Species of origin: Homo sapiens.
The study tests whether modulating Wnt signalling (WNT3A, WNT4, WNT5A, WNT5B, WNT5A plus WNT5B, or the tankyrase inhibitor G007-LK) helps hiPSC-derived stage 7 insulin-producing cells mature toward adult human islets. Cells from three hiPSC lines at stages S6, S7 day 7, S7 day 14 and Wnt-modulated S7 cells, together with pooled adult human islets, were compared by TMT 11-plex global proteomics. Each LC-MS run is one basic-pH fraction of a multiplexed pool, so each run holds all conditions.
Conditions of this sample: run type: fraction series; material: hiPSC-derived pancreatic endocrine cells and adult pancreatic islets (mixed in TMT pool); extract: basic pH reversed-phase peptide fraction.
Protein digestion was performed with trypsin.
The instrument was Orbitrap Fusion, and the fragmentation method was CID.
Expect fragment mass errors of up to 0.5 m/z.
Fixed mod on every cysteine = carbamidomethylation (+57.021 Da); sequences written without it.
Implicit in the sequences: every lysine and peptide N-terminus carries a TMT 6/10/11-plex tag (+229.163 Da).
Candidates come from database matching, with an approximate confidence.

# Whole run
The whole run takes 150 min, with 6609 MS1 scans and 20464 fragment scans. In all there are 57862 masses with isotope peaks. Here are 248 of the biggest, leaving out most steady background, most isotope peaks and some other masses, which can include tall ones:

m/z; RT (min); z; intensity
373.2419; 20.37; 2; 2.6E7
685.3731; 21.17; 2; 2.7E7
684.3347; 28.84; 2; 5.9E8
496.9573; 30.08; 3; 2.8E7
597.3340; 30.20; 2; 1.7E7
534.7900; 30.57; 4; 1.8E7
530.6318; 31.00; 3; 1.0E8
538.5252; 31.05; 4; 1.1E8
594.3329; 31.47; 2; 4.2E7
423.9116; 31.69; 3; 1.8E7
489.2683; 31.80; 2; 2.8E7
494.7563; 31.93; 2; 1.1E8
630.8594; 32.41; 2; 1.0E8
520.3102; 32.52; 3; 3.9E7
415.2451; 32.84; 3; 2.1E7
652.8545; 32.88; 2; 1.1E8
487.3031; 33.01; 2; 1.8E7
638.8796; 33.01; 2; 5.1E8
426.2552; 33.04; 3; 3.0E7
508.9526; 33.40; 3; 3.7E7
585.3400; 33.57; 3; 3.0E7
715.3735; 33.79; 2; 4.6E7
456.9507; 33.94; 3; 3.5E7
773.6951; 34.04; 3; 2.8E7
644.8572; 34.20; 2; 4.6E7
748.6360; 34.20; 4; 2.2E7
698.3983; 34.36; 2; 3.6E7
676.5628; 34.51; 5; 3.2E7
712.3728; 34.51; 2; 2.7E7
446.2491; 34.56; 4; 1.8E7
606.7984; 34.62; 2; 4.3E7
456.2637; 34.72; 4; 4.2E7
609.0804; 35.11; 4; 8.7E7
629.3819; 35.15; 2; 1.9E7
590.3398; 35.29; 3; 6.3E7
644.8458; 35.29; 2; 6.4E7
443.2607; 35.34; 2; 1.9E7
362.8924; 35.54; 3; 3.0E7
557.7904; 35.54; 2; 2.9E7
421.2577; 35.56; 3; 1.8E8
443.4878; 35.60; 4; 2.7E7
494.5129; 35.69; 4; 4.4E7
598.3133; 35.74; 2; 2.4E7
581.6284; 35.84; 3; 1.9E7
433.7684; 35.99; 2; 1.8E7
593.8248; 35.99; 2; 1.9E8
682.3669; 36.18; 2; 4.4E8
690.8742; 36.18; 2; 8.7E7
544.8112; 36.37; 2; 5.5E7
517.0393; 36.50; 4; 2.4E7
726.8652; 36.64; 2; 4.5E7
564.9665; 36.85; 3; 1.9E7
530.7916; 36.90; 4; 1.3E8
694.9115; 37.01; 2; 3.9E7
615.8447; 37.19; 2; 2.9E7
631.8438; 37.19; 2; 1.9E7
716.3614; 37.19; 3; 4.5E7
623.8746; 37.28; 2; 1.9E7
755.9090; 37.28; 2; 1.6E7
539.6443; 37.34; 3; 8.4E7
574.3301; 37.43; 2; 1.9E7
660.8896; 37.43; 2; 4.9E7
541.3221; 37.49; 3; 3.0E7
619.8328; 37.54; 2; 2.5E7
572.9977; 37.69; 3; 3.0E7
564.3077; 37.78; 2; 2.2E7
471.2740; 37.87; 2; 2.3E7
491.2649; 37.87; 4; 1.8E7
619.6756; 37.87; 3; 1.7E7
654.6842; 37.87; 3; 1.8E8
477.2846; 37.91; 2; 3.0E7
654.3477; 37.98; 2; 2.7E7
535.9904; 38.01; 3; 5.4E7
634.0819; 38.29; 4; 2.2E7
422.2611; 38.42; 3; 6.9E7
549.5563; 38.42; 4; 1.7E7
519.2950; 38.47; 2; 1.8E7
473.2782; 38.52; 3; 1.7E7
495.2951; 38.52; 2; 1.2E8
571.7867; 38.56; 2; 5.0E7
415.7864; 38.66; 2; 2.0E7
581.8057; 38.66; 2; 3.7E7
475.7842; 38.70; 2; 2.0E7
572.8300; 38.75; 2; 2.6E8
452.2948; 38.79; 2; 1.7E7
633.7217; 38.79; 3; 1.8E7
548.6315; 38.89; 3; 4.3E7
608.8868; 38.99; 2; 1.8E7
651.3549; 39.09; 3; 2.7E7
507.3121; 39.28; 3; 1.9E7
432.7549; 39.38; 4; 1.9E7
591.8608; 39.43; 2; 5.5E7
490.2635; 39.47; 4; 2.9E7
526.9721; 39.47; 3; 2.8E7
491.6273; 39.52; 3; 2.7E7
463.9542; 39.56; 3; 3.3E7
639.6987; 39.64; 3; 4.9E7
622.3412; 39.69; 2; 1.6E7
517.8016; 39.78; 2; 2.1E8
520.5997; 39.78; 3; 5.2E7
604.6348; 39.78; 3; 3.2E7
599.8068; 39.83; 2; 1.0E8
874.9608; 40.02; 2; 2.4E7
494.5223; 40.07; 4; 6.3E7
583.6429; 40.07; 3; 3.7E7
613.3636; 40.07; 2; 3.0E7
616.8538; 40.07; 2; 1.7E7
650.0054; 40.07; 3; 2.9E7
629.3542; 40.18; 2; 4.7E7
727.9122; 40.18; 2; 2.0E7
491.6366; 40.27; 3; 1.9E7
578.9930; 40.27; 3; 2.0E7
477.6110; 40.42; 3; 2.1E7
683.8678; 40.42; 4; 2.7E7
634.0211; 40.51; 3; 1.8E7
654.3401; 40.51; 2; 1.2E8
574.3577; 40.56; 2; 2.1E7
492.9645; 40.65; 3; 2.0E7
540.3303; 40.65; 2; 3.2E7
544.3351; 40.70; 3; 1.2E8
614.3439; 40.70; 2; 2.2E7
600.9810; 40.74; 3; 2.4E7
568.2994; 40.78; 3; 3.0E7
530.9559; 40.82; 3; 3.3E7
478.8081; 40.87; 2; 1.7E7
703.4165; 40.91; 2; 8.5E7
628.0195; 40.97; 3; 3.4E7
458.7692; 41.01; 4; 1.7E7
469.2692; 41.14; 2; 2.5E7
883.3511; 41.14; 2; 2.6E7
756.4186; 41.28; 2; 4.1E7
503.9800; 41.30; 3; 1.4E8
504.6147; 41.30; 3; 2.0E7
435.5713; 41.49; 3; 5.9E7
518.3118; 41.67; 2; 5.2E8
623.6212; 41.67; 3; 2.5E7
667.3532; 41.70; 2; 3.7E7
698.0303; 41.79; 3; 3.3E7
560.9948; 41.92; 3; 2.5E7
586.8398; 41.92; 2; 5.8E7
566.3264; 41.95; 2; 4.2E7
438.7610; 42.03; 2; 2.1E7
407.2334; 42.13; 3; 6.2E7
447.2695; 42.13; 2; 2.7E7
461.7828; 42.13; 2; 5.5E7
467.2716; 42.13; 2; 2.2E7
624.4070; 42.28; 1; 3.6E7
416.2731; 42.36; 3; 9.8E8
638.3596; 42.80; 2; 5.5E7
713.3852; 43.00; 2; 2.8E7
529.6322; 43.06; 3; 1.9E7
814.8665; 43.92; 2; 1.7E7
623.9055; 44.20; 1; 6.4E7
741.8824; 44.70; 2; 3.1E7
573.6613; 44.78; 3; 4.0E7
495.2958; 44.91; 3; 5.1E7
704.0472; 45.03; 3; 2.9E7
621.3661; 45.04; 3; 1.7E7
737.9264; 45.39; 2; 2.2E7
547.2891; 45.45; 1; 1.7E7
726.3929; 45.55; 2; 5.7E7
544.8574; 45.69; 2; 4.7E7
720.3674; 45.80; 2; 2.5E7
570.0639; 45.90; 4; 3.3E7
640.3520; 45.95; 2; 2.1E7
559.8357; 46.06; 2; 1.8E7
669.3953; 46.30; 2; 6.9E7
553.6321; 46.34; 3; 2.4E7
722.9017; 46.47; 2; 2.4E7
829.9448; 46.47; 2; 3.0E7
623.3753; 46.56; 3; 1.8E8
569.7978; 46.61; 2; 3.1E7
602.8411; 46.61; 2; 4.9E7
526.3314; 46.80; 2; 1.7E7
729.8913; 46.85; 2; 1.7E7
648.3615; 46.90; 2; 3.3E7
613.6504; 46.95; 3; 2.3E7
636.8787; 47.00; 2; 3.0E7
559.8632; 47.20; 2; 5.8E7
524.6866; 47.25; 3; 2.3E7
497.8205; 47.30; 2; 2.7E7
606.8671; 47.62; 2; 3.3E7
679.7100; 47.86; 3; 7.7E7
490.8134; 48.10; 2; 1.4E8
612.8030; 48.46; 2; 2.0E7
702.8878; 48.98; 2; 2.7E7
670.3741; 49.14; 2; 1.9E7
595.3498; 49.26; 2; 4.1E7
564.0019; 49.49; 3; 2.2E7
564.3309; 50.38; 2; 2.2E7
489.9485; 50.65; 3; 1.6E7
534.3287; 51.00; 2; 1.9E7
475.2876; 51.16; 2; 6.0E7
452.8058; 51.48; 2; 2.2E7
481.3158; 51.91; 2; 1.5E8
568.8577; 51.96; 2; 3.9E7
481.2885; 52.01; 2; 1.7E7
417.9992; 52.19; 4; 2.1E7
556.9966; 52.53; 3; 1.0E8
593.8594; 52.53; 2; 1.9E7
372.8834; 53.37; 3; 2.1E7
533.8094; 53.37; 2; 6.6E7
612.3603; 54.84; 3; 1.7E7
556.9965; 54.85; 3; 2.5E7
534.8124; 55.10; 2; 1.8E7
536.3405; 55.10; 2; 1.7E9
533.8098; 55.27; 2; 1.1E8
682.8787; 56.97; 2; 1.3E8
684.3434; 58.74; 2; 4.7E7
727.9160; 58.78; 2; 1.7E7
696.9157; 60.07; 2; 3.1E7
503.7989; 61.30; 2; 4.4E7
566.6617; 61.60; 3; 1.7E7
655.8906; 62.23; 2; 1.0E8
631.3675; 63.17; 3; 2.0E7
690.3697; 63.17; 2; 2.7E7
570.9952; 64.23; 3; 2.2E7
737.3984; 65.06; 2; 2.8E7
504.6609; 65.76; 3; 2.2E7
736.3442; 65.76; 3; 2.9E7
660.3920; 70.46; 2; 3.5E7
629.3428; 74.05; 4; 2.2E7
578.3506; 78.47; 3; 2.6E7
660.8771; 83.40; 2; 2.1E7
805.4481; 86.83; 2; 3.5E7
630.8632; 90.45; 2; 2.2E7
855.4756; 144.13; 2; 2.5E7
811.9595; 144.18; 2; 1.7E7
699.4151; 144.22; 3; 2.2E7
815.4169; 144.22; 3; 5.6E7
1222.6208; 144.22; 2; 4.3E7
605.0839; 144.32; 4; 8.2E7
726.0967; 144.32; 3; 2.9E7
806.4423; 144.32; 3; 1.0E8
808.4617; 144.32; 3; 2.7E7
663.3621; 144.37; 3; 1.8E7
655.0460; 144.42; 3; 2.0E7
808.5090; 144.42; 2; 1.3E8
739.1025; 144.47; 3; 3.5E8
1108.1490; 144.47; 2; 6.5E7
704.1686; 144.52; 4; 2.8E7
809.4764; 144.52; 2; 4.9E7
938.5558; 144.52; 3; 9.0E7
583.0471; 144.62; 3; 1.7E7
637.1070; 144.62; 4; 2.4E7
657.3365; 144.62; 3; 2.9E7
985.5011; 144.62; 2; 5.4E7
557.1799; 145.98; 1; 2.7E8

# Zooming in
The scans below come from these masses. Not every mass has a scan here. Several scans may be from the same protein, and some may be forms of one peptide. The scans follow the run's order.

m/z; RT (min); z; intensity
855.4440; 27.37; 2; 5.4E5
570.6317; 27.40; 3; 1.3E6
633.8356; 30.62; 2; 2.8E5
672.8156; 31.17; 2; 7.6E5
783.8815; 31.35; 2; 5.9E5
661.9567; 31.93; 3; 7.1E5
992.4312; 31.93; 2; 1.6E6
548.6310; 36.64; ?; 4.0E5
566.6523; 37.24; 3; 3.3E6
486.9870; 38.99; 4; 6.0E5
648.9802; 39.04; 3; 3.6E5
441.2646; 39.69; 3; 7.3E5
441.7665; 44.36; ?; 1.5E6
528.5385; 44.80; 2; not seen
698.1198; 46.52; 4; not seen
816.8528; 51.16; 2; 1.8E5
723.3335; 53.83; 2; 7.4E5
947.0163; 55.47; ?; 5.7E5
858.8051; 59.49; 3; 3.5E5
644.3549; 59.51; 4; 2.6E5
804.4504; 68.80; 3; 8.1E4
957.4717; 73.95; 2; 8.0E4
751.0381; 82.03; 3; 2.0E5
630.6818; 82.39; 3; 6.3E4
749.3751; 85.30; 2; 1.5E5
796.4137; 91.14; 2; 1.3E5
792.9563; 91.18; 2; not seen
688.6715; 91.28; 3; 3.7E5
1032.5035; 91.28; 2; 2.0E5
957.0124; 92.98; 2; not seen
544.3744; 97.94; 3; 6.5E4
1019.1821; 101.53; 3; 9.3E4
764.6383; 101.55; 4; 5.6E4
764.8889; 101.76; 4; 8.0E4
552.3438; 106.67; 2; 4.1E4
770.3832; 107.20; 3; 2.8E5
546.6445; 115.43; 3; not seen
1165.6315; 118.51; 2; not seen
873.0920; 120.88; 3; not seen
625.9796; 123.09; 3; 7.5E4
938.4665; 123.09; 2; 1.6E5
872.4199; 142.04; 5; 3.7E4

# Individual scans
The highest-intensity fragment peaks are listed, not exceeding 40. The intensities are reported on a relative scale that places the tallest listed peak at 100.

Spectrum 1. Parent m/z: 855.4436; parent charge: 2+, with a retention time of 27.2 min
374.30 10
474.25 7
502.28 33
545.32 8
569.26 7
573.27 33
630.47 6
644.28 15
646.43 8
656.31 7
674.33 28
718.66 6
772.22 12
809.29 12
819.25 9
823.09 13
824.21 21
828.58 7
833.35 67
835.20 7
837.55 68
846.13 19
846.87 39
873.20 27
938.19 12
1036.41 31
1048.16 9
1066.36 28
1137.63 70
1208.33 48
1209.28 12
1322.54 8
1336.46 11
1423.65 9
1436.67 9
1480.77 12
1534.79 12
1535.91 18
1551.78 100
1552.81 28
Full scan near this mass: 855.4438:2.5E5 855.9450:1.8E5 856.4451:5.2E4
Fragment annotation: 644.28 [y6], 772.22 [y7 +Q], 873.20 [y8 +T], 1036.41 [y9 +Y], 1137.63 [y10 +T], 569.26 [y10^2], 1208.33 [y11 +A], 1336.46 [y12 +Q], 1423.65 [y13 +S], 374.30 [b2 +GS], 674.33 [b5 +QAT], 837.55 [b6 +Y], 938.19 [b7 +T], 1066.36 [b8 +Q], 1322.54 [b11 +AAN], 1436.67 [b12 +N], 1535.91 [b13 +V], 656.31 [b5-H2O], 819.25 [b6-H2O], 474.25 [a3], 545.32 [a4], 646.43 [a5], 809.29 [a6], 502.28 [y4 or b3], 573.27 [y5 or b4], 846.87 [precursor-H2O^2], 1209.28 [y11 iso1]
Putative peptide: GSQATYTQAANNVR
Confidence: 0.99
Other possibilities: -

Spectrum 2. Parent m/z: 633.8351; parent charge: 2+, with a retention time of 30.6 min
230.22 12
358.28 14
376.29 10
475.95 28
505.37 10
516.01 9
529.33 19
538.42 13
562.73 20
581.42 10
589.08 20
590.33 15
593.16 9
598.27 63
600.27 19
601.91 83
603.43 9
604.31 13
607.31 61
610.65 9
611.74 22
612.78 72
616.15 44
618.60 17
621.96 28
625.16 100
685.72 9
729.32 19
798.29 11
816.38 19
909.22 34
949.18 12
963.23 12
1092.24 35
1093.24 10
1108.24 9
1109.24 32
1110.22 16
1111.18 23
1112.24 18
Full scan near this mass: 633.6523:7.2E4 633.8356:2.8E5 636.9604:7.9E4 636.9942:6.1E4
Fragment annotation: 538.42 [y4], 909.22 [y8], 358.28 [b1 +Q], 529.33 [b3 +GN], 729.32 [b5 +VT], 816.38 [b6 +S], 798.29 [b6-H2O], 600.27 [a4], 625.16 [precursor-H2O^2]
Putative peptide: QGNVTSFER
Confidence: 0.99
Other possibilities: -

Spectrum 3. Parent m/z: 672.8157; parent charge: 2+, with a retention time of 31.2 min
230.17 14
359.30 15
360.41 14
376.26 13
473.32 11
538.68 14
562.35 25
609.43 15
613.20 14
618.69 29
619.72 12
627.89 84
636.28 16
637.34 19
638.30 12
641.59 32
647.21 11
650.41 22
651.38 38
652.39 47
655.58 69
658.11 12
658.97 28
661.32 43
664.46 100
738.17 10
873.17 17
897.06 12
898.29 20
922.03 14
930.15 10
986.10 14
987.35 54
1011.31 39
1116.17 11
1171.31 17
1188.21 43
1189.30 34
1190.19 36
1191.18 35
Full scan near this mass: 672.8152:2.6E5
Fragment annotation: 359.30 [b1 +E], 473.32 [b3 +GG], 636.28 [b4 +Y]
Putative peptide: EGGYTCLCR
Confidence: 0.90
Other possibilities: -

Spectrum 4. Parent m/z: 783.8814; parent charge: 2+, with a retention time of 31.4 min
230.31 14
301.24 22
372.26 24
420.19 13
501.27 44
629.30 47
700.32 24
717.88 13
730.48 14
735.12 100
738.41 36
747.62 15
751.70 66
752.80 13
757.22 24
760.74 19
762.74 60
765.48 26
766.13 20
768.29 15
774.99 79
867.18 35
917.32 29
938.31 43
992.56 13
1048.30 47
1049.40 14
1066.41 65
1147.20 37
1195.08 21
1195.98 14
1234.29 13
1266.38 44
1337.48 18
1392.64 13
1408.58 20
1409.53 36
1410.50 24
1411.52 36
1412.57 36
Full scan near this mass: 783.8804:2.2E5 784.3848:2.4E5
Fragment annotation: 420.19 [y4], 867.18 [y8], 938.31 [y9 +A], 1066.41 [y10 +Q], 1266.38 [y12 +AE], 301.24 [b1 +A], 372.26 [b2 +A], 501.27 [b3 +E], 629.30 [b4 +Q], 700.32 [b5 +A], 757.22 [b6 +G], 917.32 [b7 +C], 1048.30 [b8 +M], 1147.20 [b9 +V], 1234.29 [b10 +S], 1392.64 [b12 +AS], 774.99 [precursor-H2O^2], 1049.40 [b8 iso1]
Putative peptide: AAEQAGCMVSASR
Confidence: 0.99
Other possibilities: -

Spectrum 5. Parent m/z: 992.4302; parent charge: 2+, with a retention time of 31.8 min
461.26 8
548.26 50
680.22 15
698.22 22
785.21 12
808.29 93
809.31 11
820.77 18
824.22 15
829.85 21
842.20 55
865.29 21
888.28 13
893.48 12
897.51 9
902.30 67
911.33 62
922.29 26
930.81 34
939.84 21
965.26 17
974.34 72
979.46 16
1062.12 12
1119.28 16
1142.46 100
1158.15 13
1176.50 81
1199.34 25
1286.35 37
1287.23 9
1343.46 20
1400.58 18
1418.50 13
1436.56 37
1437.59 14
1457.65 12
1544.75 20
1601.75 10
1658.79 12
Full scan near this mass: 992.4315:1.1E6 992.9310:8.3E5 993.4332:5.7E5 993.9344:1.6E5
Fragment annotation: 698.22 [y9], 785.21 [y10 +S], 842.20 [y11 +G], 1062.12 [y13 +GY], 1119.28 [y14 +G], 1176.50 [y15 +G], 1436.56 [y17 +PY], 461.26 [b3 +SSG], 548.26 [b4 +S], 808.29 [b6 +PY], 865.29 [b7 +G], 922.29 [b8 +G], 979.46 [b9 +G], 1142.46 [b10 +Y], 1199.34 [b11 +G], 1286.35 [b12 +S], 1343.46 [b13 +G], 1400.58 [b14 +G], 1457.65 [b15 +G], 1544.75 [b16 +S], 1601.75 [b17 +G], 1658.79 [b18 +G], 680.22 [y9-H2O], 824.22 [y11-H2O], 1418.50 [y17-H2O], 809.31 [b6 iso1], 1287.23 [b12 iso1], 1437.59 [y17 iso1]
Putative peptide: SSGSPYGGGYGSGGGSGGYGS
Confidence: 0.99
Other possibilities: -

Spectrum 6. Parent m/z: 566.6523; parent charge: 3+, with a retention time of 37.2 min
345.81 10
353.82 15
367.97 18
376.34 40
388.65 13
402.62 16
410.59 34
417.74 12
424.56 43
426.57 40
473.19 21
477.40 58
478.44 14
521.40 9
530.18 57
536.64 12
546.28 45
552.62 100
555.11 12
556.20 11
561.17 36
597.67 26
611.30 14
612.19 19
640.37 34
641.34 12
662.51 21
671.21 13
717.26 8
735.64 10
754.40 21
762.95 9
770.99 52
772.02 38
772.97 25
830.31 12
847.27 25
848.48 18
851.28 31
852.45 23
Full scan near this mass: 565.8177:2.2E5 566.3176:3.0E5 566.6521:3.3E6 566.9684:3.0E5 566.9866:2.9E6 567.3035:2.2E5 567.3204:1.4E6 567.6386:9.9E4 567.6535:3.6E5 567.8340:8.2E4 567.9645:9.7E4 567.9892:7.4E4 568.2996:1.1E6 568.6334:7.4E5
Fragment annotation: 376.34 [y1 +K], 477.40 [y2 +T], 640.37 [y3 +Y], 754.40 [y4 +N], 851.28 [y5 +P], 426.57 [y5^2], 473.19 [b2 +RS], 367.97 [b4^2 +CT], 847.27 [b5 +L], 424.56 [b5^2], 530.18 [b7^2 +PN], 611.30 [b8^2 +Y], 717.26 [b4-NH3], 478.44 [y2 iso1], 641.34 [y3 iso1]
Putative peptide: RSCTLPNYTK
Confidence: 0.99
Other possibilities: -

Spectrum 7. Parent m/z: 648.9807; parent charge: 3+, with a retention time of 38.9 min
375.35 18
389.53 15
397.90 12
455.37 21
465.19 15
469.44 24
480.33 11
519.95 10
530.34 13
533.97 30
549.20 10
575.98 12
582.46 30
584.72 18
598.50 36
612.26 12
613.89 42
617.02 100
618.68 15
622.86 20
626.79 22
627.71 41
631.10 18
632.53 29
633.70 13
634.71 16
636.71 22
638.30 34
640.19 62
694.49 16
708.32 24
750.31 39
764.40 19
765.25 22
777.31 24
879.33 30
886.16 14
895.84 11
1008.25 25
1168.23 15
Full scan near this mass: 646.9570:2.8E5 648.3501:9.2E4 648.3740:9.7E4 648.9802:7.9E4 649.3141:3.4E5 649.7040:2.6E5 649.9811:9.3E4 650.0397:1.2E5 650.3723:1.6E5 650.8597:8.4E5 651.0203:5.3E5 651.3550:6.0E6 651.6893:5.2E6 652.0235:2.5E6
Fragment annotation: 530.34 [y4], 750.31 [y6 +GY], 879.33 [y7 +E], 1008.25 [y8 +E], 584.72 [y9^2 +C], 480.33 [b2 +HL], 640.19 [b3 +C], 777.31 [b4 +H], 533.97 [b6^2 +CE], 598.50 [b7^2 +E], 626.79 [b8^2 +G], 708.32 [b9^2 +Y], 765.25 [b10^2 +I], 886.16 [b12^2 +LE], 612.26 [a3]
Putative peptide: HLCHCEEGYILER
Confidence: 0.99
Other possibilities: -

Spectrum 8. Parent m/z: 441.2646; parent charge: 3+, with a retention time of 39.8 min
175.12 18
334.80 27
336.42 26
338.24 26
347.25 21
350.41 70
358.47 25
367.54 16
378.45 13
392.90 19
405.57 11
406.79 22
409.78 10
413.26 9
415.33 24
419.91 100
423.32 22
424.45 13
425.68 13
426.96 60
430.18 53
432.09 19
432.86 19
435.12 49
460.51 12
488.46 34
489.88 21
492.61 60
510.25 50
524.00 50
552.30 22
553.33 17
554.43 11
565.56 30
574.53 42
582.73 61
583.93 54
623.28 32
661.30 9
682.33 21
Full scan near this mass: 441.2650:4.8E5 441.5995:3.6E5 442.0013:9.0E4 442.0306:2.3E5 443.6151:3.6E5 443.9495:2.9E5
Fragment annotation: 175.12 [y1 +R], 347.25 [y3 +AT], 510.25 [y4 +Y], 623.28 [y5 +I], 350.41 [b4^2], 406.79 [b5^2 +I], 488.46 [b6^2 +Y], 524.00 [b7^2 +A], 574.53 [b8^2 +T], 552.30 [b3-H2O]
Putative peptide: RALEIYATR
Confidence: 0.99
Other possibilities: -

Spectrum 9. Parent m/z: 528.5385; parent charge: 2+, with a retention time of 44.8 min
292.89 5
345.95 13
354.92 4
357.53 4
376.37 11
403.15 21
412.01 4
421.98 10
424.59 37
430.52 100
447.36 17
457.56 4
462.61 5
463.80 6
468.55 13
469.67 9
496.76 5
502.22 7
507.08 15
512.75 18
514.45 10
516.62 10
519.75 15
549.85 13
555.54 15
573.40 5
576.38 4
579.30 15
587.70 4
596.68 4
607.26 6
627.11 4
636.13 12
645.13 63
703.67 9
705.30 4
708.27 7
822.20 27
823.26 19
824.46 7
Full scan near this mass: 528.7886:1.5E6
Fragment annotation: no ion series assigned
Putative peptide: no reliable match

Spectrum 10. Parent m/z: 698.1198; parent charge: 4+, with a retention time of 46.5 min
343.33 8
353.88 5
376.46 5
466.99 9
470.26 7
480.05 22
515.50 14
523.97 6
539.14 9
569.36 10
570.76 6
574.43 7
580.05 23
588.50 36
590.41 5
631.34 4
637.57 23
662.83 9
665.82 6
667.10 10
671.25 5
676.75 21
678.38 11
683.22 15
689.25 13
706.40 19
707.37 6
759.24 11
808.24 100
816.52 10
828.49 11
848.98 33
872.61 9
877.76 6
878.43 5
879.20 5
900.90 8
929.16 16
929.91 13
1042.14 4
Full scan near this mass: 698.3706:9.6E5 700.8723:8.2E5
Fragment annotation: 376.46 [y1 +K], 480.05 [y5^2], 515.50 [y6^2 +A], 580.05 [y7^2 +E], 808.24 [y11^2], 539.14 [y11^3], 872.61 [y12^2 +E], 900.90 [y13^2 +G], 929.91 [y14^2 +G], 343.33 [b1 +L], 569.36 [b3 +PE], 706.40 [b4 +H], 353.88 [b4^2], 466.99 [b6^2 +PE], 523.97 [b8^2 +GG], 588.50 [b9^2 +E], 678.38 [a4], 759.24 [b12^2 or y10^2], 816.52 [b13^2 or y19^3], 707.37 [b4 iso1]
Putative peptide: LPEHPEGGEPEDDEAPAKGK
Confidence: 0.99
Other possibilities: -

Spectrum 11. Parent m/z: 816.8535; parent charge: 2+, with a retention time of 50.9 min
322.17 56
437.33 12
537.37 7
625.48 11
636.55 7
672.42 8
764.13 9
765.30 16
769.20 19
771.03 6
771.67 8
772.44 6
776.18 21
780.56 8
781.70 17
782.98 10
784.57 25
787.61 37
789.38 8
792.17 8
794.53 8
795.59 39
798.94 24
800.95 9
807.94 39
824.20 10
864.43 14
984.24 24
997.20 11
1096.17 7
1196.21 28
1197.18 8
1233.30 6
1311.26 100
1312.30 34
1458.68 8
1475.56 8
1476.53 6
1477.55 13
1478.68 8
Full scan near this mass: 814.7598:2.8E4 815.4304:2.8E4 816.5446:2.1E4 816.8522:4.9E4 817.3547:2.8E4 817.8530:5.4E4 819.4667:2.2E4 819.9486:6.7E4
Fragment annotation: 322.17 [y2 +FR], 437.33 [y3 +D], 824.20 [b5], 984.24 [b6 +C], 1196.21 [b8 +PD], 1311.26 [b9 +D], 1458.68 [b10 +F], 792.17 [y6-NH3], 807.94 [precursor-H2O^2], 1197.18 [b8 iso1], 1312.30 [b9 iso1]
Putative peptide: GFTCECPDDFR
Confidence: 0.99
Other possibilities: -

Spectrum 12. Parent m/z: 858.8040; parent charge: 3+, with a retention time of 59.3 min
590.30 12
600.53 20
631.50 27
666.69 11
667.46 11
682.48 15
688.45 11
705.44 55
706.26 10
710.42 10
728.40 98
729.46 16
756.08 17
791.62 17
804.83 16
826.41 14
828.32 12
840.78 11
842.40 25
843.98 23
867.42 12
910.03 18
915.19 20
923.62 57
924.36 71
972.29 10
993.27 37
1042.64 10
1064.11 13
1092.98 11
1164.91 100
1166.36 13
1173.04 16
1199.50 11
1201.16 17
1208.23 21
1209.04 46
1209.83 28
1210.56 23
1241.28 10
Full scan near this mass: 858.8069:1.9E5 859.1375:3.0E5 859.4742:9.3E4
Fragment annotation: 728.40 [y5], 842.40 [y6 +N], 1199.50 [y7 +K], 600.53 [y7^2], 705.44 [y9^2 +PI], 756.08 [y10^2 +T], 791.62 [y11^2 +A], 1042.64 [y15^2], 1092.98 [y16^2 +T], 590.30 [b3 +CTV], 688.45 [b10^2], 867.42 [b11^2 +K], 924.36 [b12^2 +N], 710.42 [y5-H2O], 631.50 [y4 or b9^2], 993.27 [y14^2 or b6], 729.46 [y5 iso1]
Putative peptide: CTVCNEATPIKNPPTGK
Confidence: 0.99
Other possibilities: -

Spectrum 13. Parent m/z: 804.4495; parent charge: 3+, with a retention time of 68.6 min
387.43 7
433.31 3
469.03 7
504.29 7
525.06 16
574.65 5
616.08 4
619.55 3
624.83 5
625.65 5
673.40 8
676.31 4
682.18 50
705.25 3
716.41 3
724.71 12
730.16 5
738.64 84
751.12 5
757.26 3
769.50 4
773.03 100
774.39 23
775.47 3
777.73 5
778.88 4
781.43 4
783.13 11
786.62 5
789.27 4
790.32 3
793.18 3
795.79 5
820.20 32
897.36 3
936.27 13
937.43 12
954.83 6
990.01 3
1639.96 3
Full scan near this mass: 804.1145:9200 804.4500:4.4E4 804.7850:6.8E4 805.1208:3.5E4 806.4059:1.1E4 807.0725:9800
Fragment annotation: 433.31 [y2 +GK], 504.29 [y3 +A], 676.31 [y5 +GD], 773.03 [y6 +P], 936.27 [y7 +Y], 783.13 [y13^2], 624.83 [b8^2], 738.64 [b10^2 +NI], 820.20 [b11^2 +Y], 990.01 [b15^2], 774.39 [y13-H2O^2], 757.26 [b3-H2O], 525.06 [y8^2 or b6^2], 682.18 [y11^2 or b9^2]
Putative peptide: KTSASDVTNIYPGDAGK
Confidence: 0.99
Other possibilities: -

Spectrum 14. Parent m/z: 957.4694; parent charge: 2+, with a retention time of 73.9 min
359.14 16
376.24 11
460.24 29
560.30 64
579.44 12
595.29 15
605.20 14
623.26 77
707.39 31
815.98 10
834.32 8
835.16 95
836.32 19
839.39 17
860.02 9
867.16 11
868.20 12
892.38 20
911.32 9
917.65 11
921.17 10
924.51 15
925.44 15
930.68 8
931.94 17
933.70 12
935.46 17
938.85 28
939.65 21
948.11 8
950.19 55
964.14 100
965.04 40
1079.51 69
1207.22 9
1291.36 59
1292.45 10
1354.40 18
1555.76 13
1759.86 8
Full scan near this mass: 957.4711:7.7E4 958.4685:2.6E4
Fragment annotation: 376.24 [y1 +K], 560.30 [y3 +PS], 707.39 [y4 +F], 867.16 [y5 +C], 964.14 [y6 +P], 1079.51 [y7 +D], 1291.36 [y9 +PD], 1555.76 [y11 +TY], 359.14 [b1 +E], 460.24 [b2 +T], 623.26 [b3 +Y], 835.16 [b5 +PD], 950.19 [b6 +D], 1207.22 [b8 +PC], 1354.40 [b9 +F], 605.20 [b3-H2O], 595.29 [a3], 948.11 [precursor-H2O^2], 836.32 [b5 iso1], 965.04 [y6 iso1], 1292.45 [y9 iso1]
Putative peptide: ETYPDDPCFPSK
Confidence: 0.99
Other possibilities: -

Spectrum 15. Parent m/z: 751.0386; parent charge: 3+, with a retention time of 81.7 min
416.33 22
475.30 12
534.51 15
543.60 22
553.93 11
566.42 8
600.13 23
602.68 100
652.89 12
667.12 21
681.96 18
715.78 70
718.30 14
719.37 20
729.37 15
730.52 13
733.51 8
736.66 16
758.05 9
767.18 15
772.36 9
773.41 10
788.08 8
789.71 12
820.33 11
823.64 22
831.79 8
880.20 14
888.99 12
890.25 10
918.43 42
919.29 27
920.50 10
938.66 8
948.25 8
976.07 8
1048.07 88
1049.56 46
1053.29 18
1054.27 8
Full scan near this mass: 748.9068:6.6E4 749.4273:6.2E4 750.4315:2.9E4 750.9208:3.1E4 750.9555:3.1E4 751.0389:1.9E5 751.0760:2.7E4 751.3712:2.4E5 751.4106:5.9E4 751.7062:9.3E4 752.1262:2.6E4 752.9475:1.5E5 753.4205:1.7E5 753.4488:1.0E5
Fragment annotation: 719.37 [y6], 820.33 [y7 +T], 890.25 [y15^2], 918.43 [y16^2 +G], 976.07 [y17^2 +D], 416.33 [b2 +AD], 602.68 [b9^2], 767.18 [b12^2 +EVT], 823.64 [b13^2 +L], 880.20 [b14^2 +I], 718.30 [a5]
Putative peptide: ADGSWREGDEVTLICSAR
Confidence: 0.99
Other possibilities: -

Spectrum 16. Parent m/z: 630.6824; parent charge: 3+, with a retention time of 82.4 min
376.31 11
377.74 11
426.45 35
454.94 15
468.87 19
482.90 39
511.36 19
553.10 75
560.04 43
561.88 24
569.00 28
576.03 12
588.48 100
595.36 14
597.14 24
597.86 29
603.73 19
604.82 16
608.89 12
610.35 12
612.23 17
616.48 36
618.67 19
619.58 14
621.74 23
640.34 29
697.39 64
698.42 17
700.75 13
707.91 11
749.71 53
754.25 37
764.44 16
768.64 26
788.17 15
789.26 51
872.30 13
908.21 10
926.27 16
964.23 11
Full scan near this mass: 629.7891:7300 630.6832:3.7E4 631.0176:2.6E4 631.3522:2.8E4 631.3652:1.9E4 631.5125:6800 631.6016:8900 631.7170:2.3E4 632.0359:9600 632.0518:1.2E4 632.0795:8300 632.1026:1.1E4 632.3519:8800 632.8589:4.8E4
Fragment annotation: 640.34 [y6], 697.39 [y7 +G], 569.00 [y12^2], 754.25 [b4], 377.74 [b4^2], 482.90 [b6^2 +PL], 561.88 [b8^2 +GT], 588.48 [b9-H2O^2], 426.45 [b5^2 or y9-H2O^2], 511.36 [b7^2 or y11-H2O^2], 698.42 [y7 iso1]
Putative peptide: HEEEPLGTAGPLALAR
Confidence: 0.75
Other possibilities: -

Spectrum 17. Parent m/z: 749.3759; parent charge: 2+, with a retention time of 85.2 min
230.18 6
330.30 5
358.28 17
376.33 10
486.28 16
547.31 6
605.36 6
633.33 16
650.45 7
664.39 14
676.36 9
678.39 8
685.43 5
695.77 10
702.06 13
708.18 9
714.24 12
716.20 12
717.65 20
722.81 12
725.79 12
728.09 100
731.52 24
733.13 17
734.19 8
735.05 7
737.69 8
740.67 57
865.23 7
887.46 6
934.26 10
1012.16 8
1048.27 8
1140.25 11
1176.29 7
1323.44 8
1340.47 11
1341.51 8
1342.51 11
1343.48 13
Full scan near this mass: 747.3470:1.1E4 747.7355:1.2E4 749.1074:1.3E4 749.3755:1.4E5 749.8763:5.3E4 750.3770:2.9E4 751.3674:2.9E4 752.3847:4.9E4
Fragment annotation: 865.23 [y6], 1140.25 [y8 +QF], 358.28 [b1 +Q], 486.28 [b2 +Q], 633.33 [b3 +F], 934.26 [b5 +DW], 1048.27 [b6 +N], 1176.29 [b7 +Q], 1323.44 [b8 +F], 547.31 [y4-NH3], 733.13 [y5-NH3], 330.30 [a1], 605.36 [a3], 740.67 [precursor-H2O^2], 734.19 [y5-NH3 iso1]
Putative peptide: QQFDWNQFR
Confidence: 0.99
Other possibilities: -

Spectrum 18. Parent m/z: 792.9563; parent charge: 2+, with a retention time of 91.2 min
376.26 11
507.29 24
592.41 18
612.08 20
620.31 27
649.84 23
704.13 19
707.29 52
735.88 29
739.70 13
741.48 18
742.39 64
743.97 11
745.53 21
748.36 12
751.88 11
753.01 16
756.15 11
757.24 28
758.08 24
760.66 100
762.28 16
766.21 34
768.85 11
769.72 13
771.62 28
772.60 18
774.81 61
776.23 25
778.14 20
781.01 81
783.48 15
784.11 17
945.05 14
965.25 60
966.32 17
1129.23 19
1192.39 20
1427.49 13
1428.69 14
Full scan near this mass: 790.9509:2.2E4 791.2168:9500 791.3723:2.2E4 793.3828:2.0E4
Fragment annotation: 965.25 [y9], 1192.39 [y11 +NL], 507.29 [b2 +YN], 620.31 [b3 +L], 1129.23 [b8], 966.32 [y9 iso1]
Putative peptide: YNLPNQVAPLAR
Confidence: 0.90
Other possibilities: -

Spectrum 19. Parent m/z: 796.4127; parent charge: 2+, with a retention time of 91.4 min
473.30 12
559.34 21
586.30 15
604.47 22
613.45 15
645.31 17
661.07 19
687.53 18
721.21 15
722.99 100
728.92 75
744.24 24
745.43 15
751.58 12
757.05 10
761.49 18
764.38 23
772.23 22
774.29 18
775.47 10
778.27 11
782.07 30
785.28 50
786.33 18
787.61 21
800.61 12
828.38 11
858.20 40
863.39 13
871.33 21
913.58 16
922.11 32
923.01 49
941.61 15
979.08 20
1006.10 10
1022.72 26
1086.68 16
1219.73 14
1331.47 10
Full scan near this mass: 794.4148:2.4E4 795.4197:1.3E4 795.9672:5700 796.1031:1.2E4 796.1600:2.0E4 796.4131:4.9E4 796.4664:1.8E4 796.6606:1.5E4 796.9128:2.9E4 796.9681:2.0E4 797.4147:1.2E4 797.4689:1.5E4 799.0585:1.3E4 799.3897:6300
Fragment annotation: no ion series assigned
Putative peptide: no confident match

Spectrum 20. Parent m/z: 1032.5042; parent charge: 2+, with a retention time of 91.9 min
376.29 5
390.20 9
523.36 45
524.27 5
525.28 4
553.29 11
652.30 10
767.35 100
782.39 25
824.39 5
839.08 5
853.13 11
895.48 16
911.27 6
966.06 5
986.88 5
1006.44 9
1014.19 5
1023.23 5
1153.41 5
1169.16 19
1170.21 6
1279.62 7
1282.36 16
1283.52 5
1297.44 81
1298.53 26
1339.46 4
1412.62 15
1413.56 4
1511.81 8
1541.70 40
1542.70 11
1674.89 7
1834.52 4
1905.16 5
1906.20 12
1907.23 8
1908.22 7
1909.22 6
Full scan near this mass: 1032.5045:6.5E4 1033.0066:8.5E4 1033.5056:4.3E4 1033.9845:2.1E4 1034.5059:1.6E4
Fragment annotation: 376.29 [y1 +K], 523.36 [y2 +F], 782.39 [y5 +GSD], 895.48 [y6 +I], 1297.44 [y10], 1412.62 [y11 +D], 1511.81 [y12 +V], 1674.89 [y13 +Y], 390.20 [b1 +C], 553.29 [b2 +Y], 652.30 [b3 +V], 767.35 [b4 +D], 824.39 [b5 +G], 911.27 [b6 +S], 1282.36 [b9 +EEI], 1339.46 [b10 +G], 1541.70 [b12 +SD], 1006.44 [y7-H2O], 1279.62 [y10-H2O], 524.27 [y2 iso1], 1283.52 [b9 iso1], 1298.53 [y10 iso1], 1413.56 [y11 iso1], 1542.70 [b12 iso1]
Putative peptide: CYVDGSEEIGSDFK
Confidence: 0.99
Other possibilities: -

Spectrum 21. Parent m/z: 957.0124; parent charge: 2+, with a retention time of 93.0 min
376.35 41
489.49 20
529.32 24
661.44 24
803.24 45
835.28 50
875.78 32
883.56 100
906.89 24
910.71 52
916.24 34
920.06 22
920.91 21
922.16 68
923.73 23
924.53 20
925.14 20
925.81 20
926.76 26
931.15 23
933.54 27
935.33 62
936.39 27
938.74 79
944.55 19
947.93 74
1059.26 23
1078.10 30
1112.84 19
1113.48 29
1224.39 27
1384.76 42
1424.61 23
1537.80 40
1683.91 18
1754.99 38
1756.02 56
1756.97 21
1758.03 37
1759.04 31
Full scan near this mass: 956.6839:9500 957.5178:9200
Fragment annotation: 376.35 [y1 +K], 489.49 [y2 +L], 661.44 [y4 +TA], 835.28 [y6 +SS], 1384.76 [y11], 529.32 [b3 +GLE], 803.24 [b5 +CN], 1424.61 [b12], 1537.80 [b13 +L], 933.54 [b6-NH3], 1224.39 [y10 or a10], 947.93 [precursor-H2O^2]
Putative peptide: GLECNFGASSTALK
Confidence: 0.99
Other possibilities: -

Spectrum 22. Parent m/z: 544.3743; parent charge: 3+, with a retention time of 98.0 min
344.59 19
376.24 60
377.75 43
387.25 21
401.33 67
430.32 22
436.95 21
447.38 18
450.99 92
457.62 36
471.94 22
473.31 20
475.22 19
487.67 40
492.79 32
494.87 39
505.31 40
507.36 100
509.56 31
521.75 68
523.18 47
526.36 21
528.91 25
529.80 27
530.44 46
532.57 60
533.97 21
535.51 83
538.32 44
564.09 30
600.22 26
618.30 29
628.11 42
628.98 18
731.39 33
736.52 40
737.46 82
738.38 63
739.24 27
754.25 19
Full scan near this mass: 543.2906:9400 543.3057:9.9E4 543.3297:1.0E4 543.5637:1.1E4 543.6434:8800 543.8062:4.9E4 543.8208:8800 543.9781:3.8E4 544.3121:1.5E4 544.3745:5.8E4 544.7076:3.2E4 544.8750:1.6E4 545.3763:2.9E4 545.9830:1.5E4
Fragment annotation: 376.24 [y1 +K], 505.31 [y2 +E], 618.30 [y3 +I], 731.39 [y4 +I], 523.18 [y7^2 +TLV], 344.59 [b2^2 +KT], 401.33 [b3^2 +L], 450.99 [b4^2 +V], 507.36 [b5^2 +I], 564.09 [b6^2 +I], 538.32 [precursor-H2O^3]
Putative peptide: KTLVIIEK
Confidence: 0.95
Other possibilities: -

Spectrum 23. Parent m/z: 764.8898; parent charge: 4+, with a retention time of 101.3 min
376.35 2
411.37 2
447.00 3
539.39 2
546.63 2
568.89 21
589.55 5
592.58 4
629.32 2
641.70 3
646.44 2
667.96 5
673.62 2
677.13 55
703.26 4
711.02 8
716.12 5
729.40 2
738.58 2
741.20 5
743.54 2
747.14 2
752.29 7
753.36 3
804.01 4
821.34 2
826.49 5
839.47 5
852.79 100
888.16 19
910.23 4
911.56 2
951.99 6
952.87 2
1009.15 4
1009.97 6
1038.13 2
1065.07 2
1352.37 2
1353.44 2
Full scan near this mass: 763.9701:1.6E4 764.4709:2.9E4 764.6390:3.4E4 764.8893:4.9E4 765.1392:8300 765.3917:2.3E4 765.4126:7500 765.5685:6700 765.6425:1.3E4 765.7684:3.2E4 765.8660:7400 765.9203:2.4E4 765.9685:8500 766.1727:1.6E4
Fragment annotation: 711.02 [y10^2], 804.01 [y12^2 +SV], 852.79 [y13^2 +P], 568.89 [y13^3], 888.16 [y14^2 +A], 951.99 [y15^2 +Q], 752.29 [b4], 839.47 [b5 +S], 910.23 [b6 +A], 1352.37 [b10], 677.13 [b10^2], 753.36 [b4 iso1], 1353.44 [b10 iso1]
Putative peptide: DMLYSAQDQAPSVEVTDEDTVKR isolated at M+1
Confidence: 0.98
Other possibilities: -

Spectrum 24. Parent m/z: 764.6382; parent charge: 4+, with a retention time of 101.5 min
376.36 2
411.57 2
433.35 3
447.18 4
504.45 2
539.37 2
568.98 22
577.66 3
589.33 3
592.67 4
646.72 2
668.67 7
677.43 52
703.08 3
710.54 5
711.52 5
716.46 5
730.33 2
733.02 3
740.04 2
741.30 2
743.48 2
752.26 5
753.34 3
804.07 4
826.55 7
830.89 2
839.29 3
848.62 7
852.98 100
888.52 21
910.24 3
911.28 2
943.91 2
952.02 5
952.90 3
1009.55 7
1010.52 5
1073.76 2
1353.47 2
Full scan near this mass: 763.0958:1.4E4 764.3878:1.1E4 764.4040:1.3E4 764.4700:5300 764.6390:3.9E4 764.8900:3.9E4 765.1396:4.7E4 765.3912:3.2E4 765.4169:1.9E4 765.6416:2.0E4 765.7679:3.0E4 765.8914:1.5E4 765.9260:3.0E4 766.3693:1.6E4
Fragment annotation: 804.07 [y12^2], 568.98 [y13^3 +P], 952.02 [y15^2 +QA], 1009.55 [y16^2 +D], 589.33 [b3 +DML], 752.26 [b4 +Y], 839.29 [b5 +S], 910.24 [b6 +A], 753.34 [b4 iso1]
Putative peptide: DMLYSAQDQAPSVEVTDEDTVKR
Confidence: 0.99
Other possibilities: -

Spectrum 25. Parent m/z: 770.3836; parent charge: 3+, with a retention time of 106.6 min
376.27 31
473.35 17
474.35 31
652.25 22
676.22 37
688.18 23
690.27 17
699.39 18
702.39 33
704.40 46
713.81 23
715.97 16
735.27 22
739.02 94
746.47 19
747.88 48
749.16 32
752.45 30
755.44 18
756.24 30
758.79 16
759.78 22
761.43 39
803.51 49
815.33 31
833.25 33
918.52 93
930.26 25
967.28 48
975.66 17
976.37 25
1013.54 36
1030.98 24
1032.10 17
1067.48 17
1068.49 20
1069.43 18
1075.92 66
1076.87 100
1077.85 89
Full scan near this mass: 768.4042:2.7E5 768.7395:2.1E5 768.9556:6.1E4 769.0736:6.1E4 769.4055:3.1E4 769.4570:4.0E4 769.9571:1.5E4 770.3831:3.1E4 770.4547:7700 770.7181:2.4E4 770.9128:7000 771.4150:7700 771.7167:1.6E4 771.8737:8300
Fragment annotation: 376.27 [y1 +K], 652.25 [y3 +FE], 815.33 [y4 +Y], 930.26 [y5 +D], 739.02 [y9^2], 803.51 [y10^2 +E], 918.52 [y12^2 +TE], 976.37 [y13^2 +D], 474.35 [b2 +ED], 704.40 [b4 +TE], 833.25 [b5 +E], 690.27 [b9^2], 747.88 [b10^2 +D], 967.28 [b13^2 +YFE], 1068.49 [y6-H2O]
Putative peptide: EDTEEYNLRDYFEK
Confidence: 0.99
Other possibilities: -

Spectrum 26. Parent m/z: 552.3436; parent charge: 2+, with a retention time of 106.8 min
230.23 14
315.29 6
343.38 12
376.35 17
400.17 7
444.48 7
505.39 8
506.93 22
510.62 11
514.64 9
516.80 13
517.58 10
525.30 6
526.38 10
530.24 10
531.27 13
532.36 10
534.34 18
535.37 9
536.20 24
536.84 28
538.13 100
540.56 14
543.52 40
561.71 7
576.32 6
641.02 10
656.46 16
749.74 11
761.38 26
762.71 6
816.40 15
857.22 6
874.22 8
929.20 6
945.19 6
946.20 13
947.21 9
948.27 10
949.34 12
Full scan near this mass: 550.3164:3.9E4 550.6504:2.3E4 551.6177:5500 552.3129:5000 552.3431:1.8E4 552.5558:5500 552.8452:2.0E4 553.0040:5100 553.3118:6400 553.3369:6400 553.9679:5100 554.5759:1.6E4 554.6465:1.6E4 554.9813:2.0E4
Fragment annotation: 761.38 [y6], 343.38 [b1 +L], 444.48 [b2 +T], 656.46 [b4 +VL], 816.40 [b5 +C], 525.30 [b3-H2O], 315.29 [a1]
Putative peptide: LTVLCLR
Confidence: 0.90
Other possibilities: -

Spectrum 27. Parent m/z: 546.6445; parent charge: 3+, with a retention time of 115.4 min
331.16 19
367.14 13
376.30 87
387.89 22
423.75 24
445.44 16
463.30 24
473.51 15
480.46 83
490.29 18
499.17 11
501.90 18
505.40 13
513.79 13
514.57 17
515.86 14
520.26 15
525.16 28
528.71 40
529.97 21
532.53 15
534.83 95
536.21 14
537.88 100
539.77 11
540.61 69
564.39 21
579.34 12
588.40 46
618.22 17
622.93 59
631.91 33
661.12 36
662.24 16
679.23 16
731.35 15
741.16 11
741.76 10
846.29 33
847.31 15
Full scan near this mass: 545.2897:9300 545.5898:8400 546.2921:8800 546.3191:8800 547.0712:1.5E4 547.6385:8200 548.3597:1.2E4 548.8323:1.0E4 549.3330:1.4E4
Fragment annotation: 376.30 [y1 +K], 463.30 [y2 +S], 564.39 [y3 +T], 679.23 [y4 +D], 618.22 [b4], 731.35 [b5 +I], 846.29 [b6 +D], 423.75 [b6^2], 480.46 [b7^2 +L], 537.88 [b8^2 +D], 588.40 [b9^2 +T], 631.91 [b10^2 +S], 528.71 [b8-H2O^2], 622.93 [b10-H2O^2], 540.61 [precursor-H2O^3], 847.31 [b6 iso1]
Putative peptide: VTGMIDLDTSK
Confidence: 0.99
Other possibilities: -

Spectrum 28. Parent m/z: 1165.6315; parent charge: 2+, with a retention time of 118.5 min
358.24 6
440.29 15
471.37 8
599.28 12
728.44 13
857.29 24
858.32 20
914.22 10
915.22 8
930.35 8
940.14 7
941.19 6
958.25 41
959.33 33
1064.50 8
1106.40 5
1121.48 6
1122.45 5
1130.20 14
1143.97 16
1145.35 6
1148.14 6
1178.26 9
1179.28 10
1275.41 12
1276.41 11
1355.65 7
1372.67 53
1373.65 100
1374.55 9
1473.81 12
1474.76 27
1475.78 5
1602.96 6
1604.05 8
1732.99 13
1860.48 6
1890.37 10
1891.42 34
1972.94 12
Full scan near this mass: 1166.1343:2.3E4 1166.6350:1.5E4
Fragment annotation: 440.29 [y4], 1064.50 [y10], 1121.48 [y11 +G], 1275.41 [y13 +PG], 1372.67 [y14 +P], 1473.81 [y15 +T], 1602.96 [y16 +E], 1972.94 [y19 +LQE], 358.24 [b1 +Q], 471.37 [b2 +L], 599.28 [b3 +Q], 728.44 [b4 +E], 857.29 [b5 +E], 958.25 [b6 +T], 1355.65 [y14-NH3], 930.35 [a6 or y18^2], 1122.45 [y11 iso1], 1276.41 [y13 iso1]
Putative peptide: QLQEETPPGGPLTEALPPAR
Confidence: 0.99
Other possibilities: -

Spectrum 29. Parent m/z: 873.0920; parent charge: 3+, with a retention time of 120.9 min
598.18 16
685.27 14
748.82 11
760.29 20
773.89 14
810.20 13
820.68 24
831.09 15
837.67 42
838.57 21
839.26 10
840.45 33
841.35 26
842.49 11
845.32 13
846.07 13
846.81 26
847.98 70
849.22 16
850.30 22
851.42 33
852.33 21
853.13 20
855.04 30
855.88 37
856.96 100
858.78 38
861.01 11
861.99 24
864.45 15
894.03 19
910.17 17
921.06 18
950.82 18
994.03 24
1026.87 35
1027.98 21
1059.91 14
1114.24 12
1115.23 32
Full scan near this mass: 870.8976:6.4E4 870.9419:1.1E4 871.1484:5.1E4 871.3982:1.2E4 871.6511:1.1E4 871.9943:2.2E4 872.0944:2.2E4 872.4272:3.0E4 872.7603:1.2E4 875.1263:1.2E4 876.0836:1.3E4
Fragment annotation: no ion series assigned
Putative peptide: not identified

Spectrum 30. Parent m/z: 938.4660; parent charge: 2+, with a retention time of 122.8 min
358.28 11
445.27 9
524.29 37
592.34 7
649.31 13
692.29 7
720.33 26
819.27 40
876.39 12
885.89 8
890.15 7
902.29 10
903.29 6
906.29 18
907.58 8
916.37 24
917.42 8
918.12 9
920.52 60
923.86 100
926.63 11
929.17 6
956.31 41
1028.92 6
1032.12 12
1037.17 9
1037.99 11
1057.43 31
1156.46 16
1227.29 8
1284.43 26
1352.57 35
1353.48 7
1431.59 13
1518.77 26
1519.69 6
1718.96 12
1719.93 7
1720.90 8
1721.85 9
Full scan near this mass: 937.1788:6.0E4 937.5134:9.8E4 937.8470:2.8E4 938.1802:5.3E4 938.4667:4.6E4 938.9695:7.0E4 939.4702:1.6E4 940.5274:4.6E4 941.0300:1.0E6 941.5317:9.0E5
Fragment annotation: 524.29 [y4], 956.31 [y8], 1057.43 [y9 +T], 1156.46 [y10 +V], 1227.29 [y11 +A], 1284.43 [y12 +G], 1431.59 [y13 +F], 1518.77 [y14 +S], 358.28 [b1 +Q], 445.27 [b2 +S], 592.34 [b3 +F], 649.31 [b4 +G], 720.33 [b5 +A], 819.27 [b6 +V], 920.52 [b7 +T], 1352.57 [b11], 902.29 [b7-H2O], 692.29 [a5], 1353.48 [b11 iso1], 1519.69 [y14 iso1]
Putative peptide: QSFGAVTPGYDFMAR
Confidence: 0.99
Other possibilities: -

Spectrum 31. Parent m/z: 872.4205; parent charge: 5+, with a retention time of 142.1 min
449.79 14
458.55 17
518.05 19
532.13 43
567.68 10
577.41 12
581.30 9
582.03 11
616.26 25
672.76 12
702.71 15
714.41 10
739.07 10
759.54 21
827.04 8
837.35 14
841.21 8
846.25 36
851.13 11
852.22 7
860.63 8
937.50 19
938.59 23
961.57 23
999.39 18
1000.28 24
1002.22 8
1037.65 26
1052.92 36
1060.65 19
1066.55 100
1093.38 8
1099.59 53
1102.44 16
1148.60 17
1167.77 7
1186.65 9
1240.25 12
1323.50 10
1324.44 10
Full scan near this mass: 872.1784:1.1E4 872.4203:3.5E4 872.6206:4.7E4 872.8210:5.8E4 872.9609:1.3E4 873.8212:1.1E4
Fragment annotation: 1323.50 [y11], 841.21 [y12^2 +K], 1002.22 [y15^2 +QHG], 1052.92 [y16^2 +T], 1102.44 [y17^2 +V], 1167.77 [y18^2 +M], 827.04 [y20^3 +GS], 1066.55 [y26^3], 1099.59 [y27^3 +V], 1148.60 [y28^3 +F], 577.41 [b3 +EAF], 714.41 [b4 +H], 458.55 [b6^2 +SN], 532.13 [b7^2 +F], 581.30 [b8^2 +V], 739.07 [b11^2 +SLD], 860.63 [y13-H2O^2], 1324.44 [y11 iso1]
Putative peptide: EAFHSNFVSLDCDQGSMVTQHGKPMFTQVCVEGR isolated at M+1
Confidence: 0.90
Other possibilities: -

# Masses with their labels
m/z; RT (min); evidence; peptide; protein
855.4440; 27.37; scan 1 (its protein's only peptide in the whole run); GSQATYTQAANNVR; PNLIPRP1 (rests on one peptide)
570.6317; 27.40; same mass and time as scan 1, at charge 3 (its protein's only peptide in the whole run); GSQATYTQAANNVR; PNLIPRP1 (rests on one peptide)
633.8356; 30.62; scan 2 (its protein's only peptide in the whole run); QGNVTSFER; MRS2 (rests on one peptide)
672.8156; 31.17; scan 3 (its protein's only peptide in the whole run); EGGYTCLCR; CELSR2 (rests on one peptide)
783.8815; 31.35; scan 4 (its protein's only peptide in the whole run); AAEQAGCMVSASR; TYSND1 (rests on one peptide)
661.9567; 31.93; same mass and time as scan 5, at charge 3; SSGSPYGGGYGSGGGSGGYGS; HNRNPA3
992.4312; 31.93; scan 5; SSGSPYGGGYGSGGGSGGYGS; HNRNPA3
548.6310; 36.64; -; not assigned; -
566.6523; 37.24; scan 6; RSCTLPNYTK; SMCHD1
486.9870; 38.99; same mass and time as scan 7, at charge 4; HLCHCEEGYILER; LRP2
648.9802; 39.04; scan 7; HLCHCEEGYILER; LRP2
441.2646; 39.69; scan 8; RALEIYATR; KLC2
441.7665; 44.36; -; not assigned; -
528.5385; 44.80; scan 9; not assigned; -
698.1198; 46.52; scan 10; LPEHPEGGEPEDDEAPAKGK; LYAR
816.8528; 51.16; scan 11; GFTCECPDDFR; LRP2
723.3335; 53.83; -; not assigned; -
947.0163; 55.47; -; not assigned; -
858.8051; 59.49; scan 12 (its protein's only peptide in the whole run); CTVCNEATPIKNPPTGK; PIP4P2 (rests on one peptide)
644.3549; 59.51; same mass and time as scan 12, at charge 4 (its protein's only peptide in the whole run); CTVCNEATPIKNPPTGK; PIP4P2 (rests on one peptide)
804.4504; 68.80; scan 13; KTSASDVTNIYPGDAGK; RAB3GAP1
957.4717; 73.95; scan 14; ETYPDDPCFPSK; SMCHD1
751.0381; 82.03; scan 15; ADGSWREGDEVTLICSAR; BCAM
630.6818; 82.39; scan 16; HEEEPLGTAGPLALAR (uncertain); GMPPB, if the peptide is right
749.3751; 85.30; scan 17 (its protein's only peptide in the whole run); QQFDWNQFR; CHD7 (rests on one peptide)
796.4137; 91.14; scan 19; not assigned; -
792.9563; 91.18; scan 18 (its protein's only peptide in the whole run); YNLPNQVAPLAR; BSN (rests on one peptide)
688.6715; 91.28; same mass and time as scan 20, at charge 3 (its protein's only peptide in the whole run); CYVDGSEEIGSDFK; CXADR (rests on one peptide)
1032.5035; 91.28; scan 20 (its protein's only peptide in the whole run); CYVDGSEEIGSDFK; CXADR (rests on one peptide)
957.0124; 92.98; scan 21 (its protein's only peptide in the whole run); GLECNFGASSTALK; CCN1 (rests on one peptide)
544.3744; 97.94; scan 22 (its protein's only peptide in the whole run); KTLVIIEK; PATL1 (rests on one peptide)
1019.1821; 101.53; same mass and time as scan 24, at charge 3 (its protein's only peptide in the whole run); DMLYSAQDQAPSVEVTDEDTVKR; XPR1 (rests on one peptide)
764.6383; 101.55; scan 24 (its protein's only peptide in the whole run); DMLYSAQDQAPSVEVTDEDTVKR; XPR1 (rests on one peptide)
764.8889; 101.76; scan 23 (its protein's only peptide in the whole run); DMLYSAQDQAPSVEVTDEDTVKR isolated at M+1; XPR1 (rests on one peptide)
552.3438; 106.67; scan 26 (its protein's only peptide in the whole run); LTVLCLR; AFF4 (rests on one peptide)
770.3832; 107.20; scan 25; EDTEEYNLRDYFEK; HNRNPA3
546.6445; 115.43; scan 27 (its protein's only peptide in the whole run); VTGMIDLDTSK; OSBPL2 (rests on one peptide)
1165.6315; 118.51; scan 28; QLQEETPPGGPLTEALPPAR; NDUFB9
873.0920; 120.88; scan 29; not assigned; -
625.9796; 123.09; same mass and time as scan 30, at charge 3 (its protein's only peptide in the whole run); QSFGAVTPGYDFMAR; PNPLA4 (rests on one peptide)
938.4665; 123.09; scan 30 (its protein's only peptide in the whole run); QSFGAVTPGYDFMAR; PNPLA4 (rests on one peptide)
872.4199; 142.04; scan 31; EAFHSNFVSLDCDQGSMVTQHGKPMFTQVCVEGR isolated at M+1; LDB1

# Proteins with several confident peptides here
- Scans 5 and 25: 2 peptides of Heterogeneous nuclear ribonucleoprotein A3 (HNRNPA3, P51991). These scans cover residues 135-148 and 355-375 of its 378 residues.
- Scans 6 and 14: 2 peptides of Structural maintenance of chromosomes flexible hinge domain-containing protein 1 (SMCHD1, A6NHR9). These scans cover residues 437-448 and 1708-1717 of its 2005 residues.
- Scans 7 and 11: 2 peptides of Low-density lipoprotein receptor-related protein 2 (LRP2, P98164). These scans cover residues 369-381 and 3488-3498 of its 4655 residues.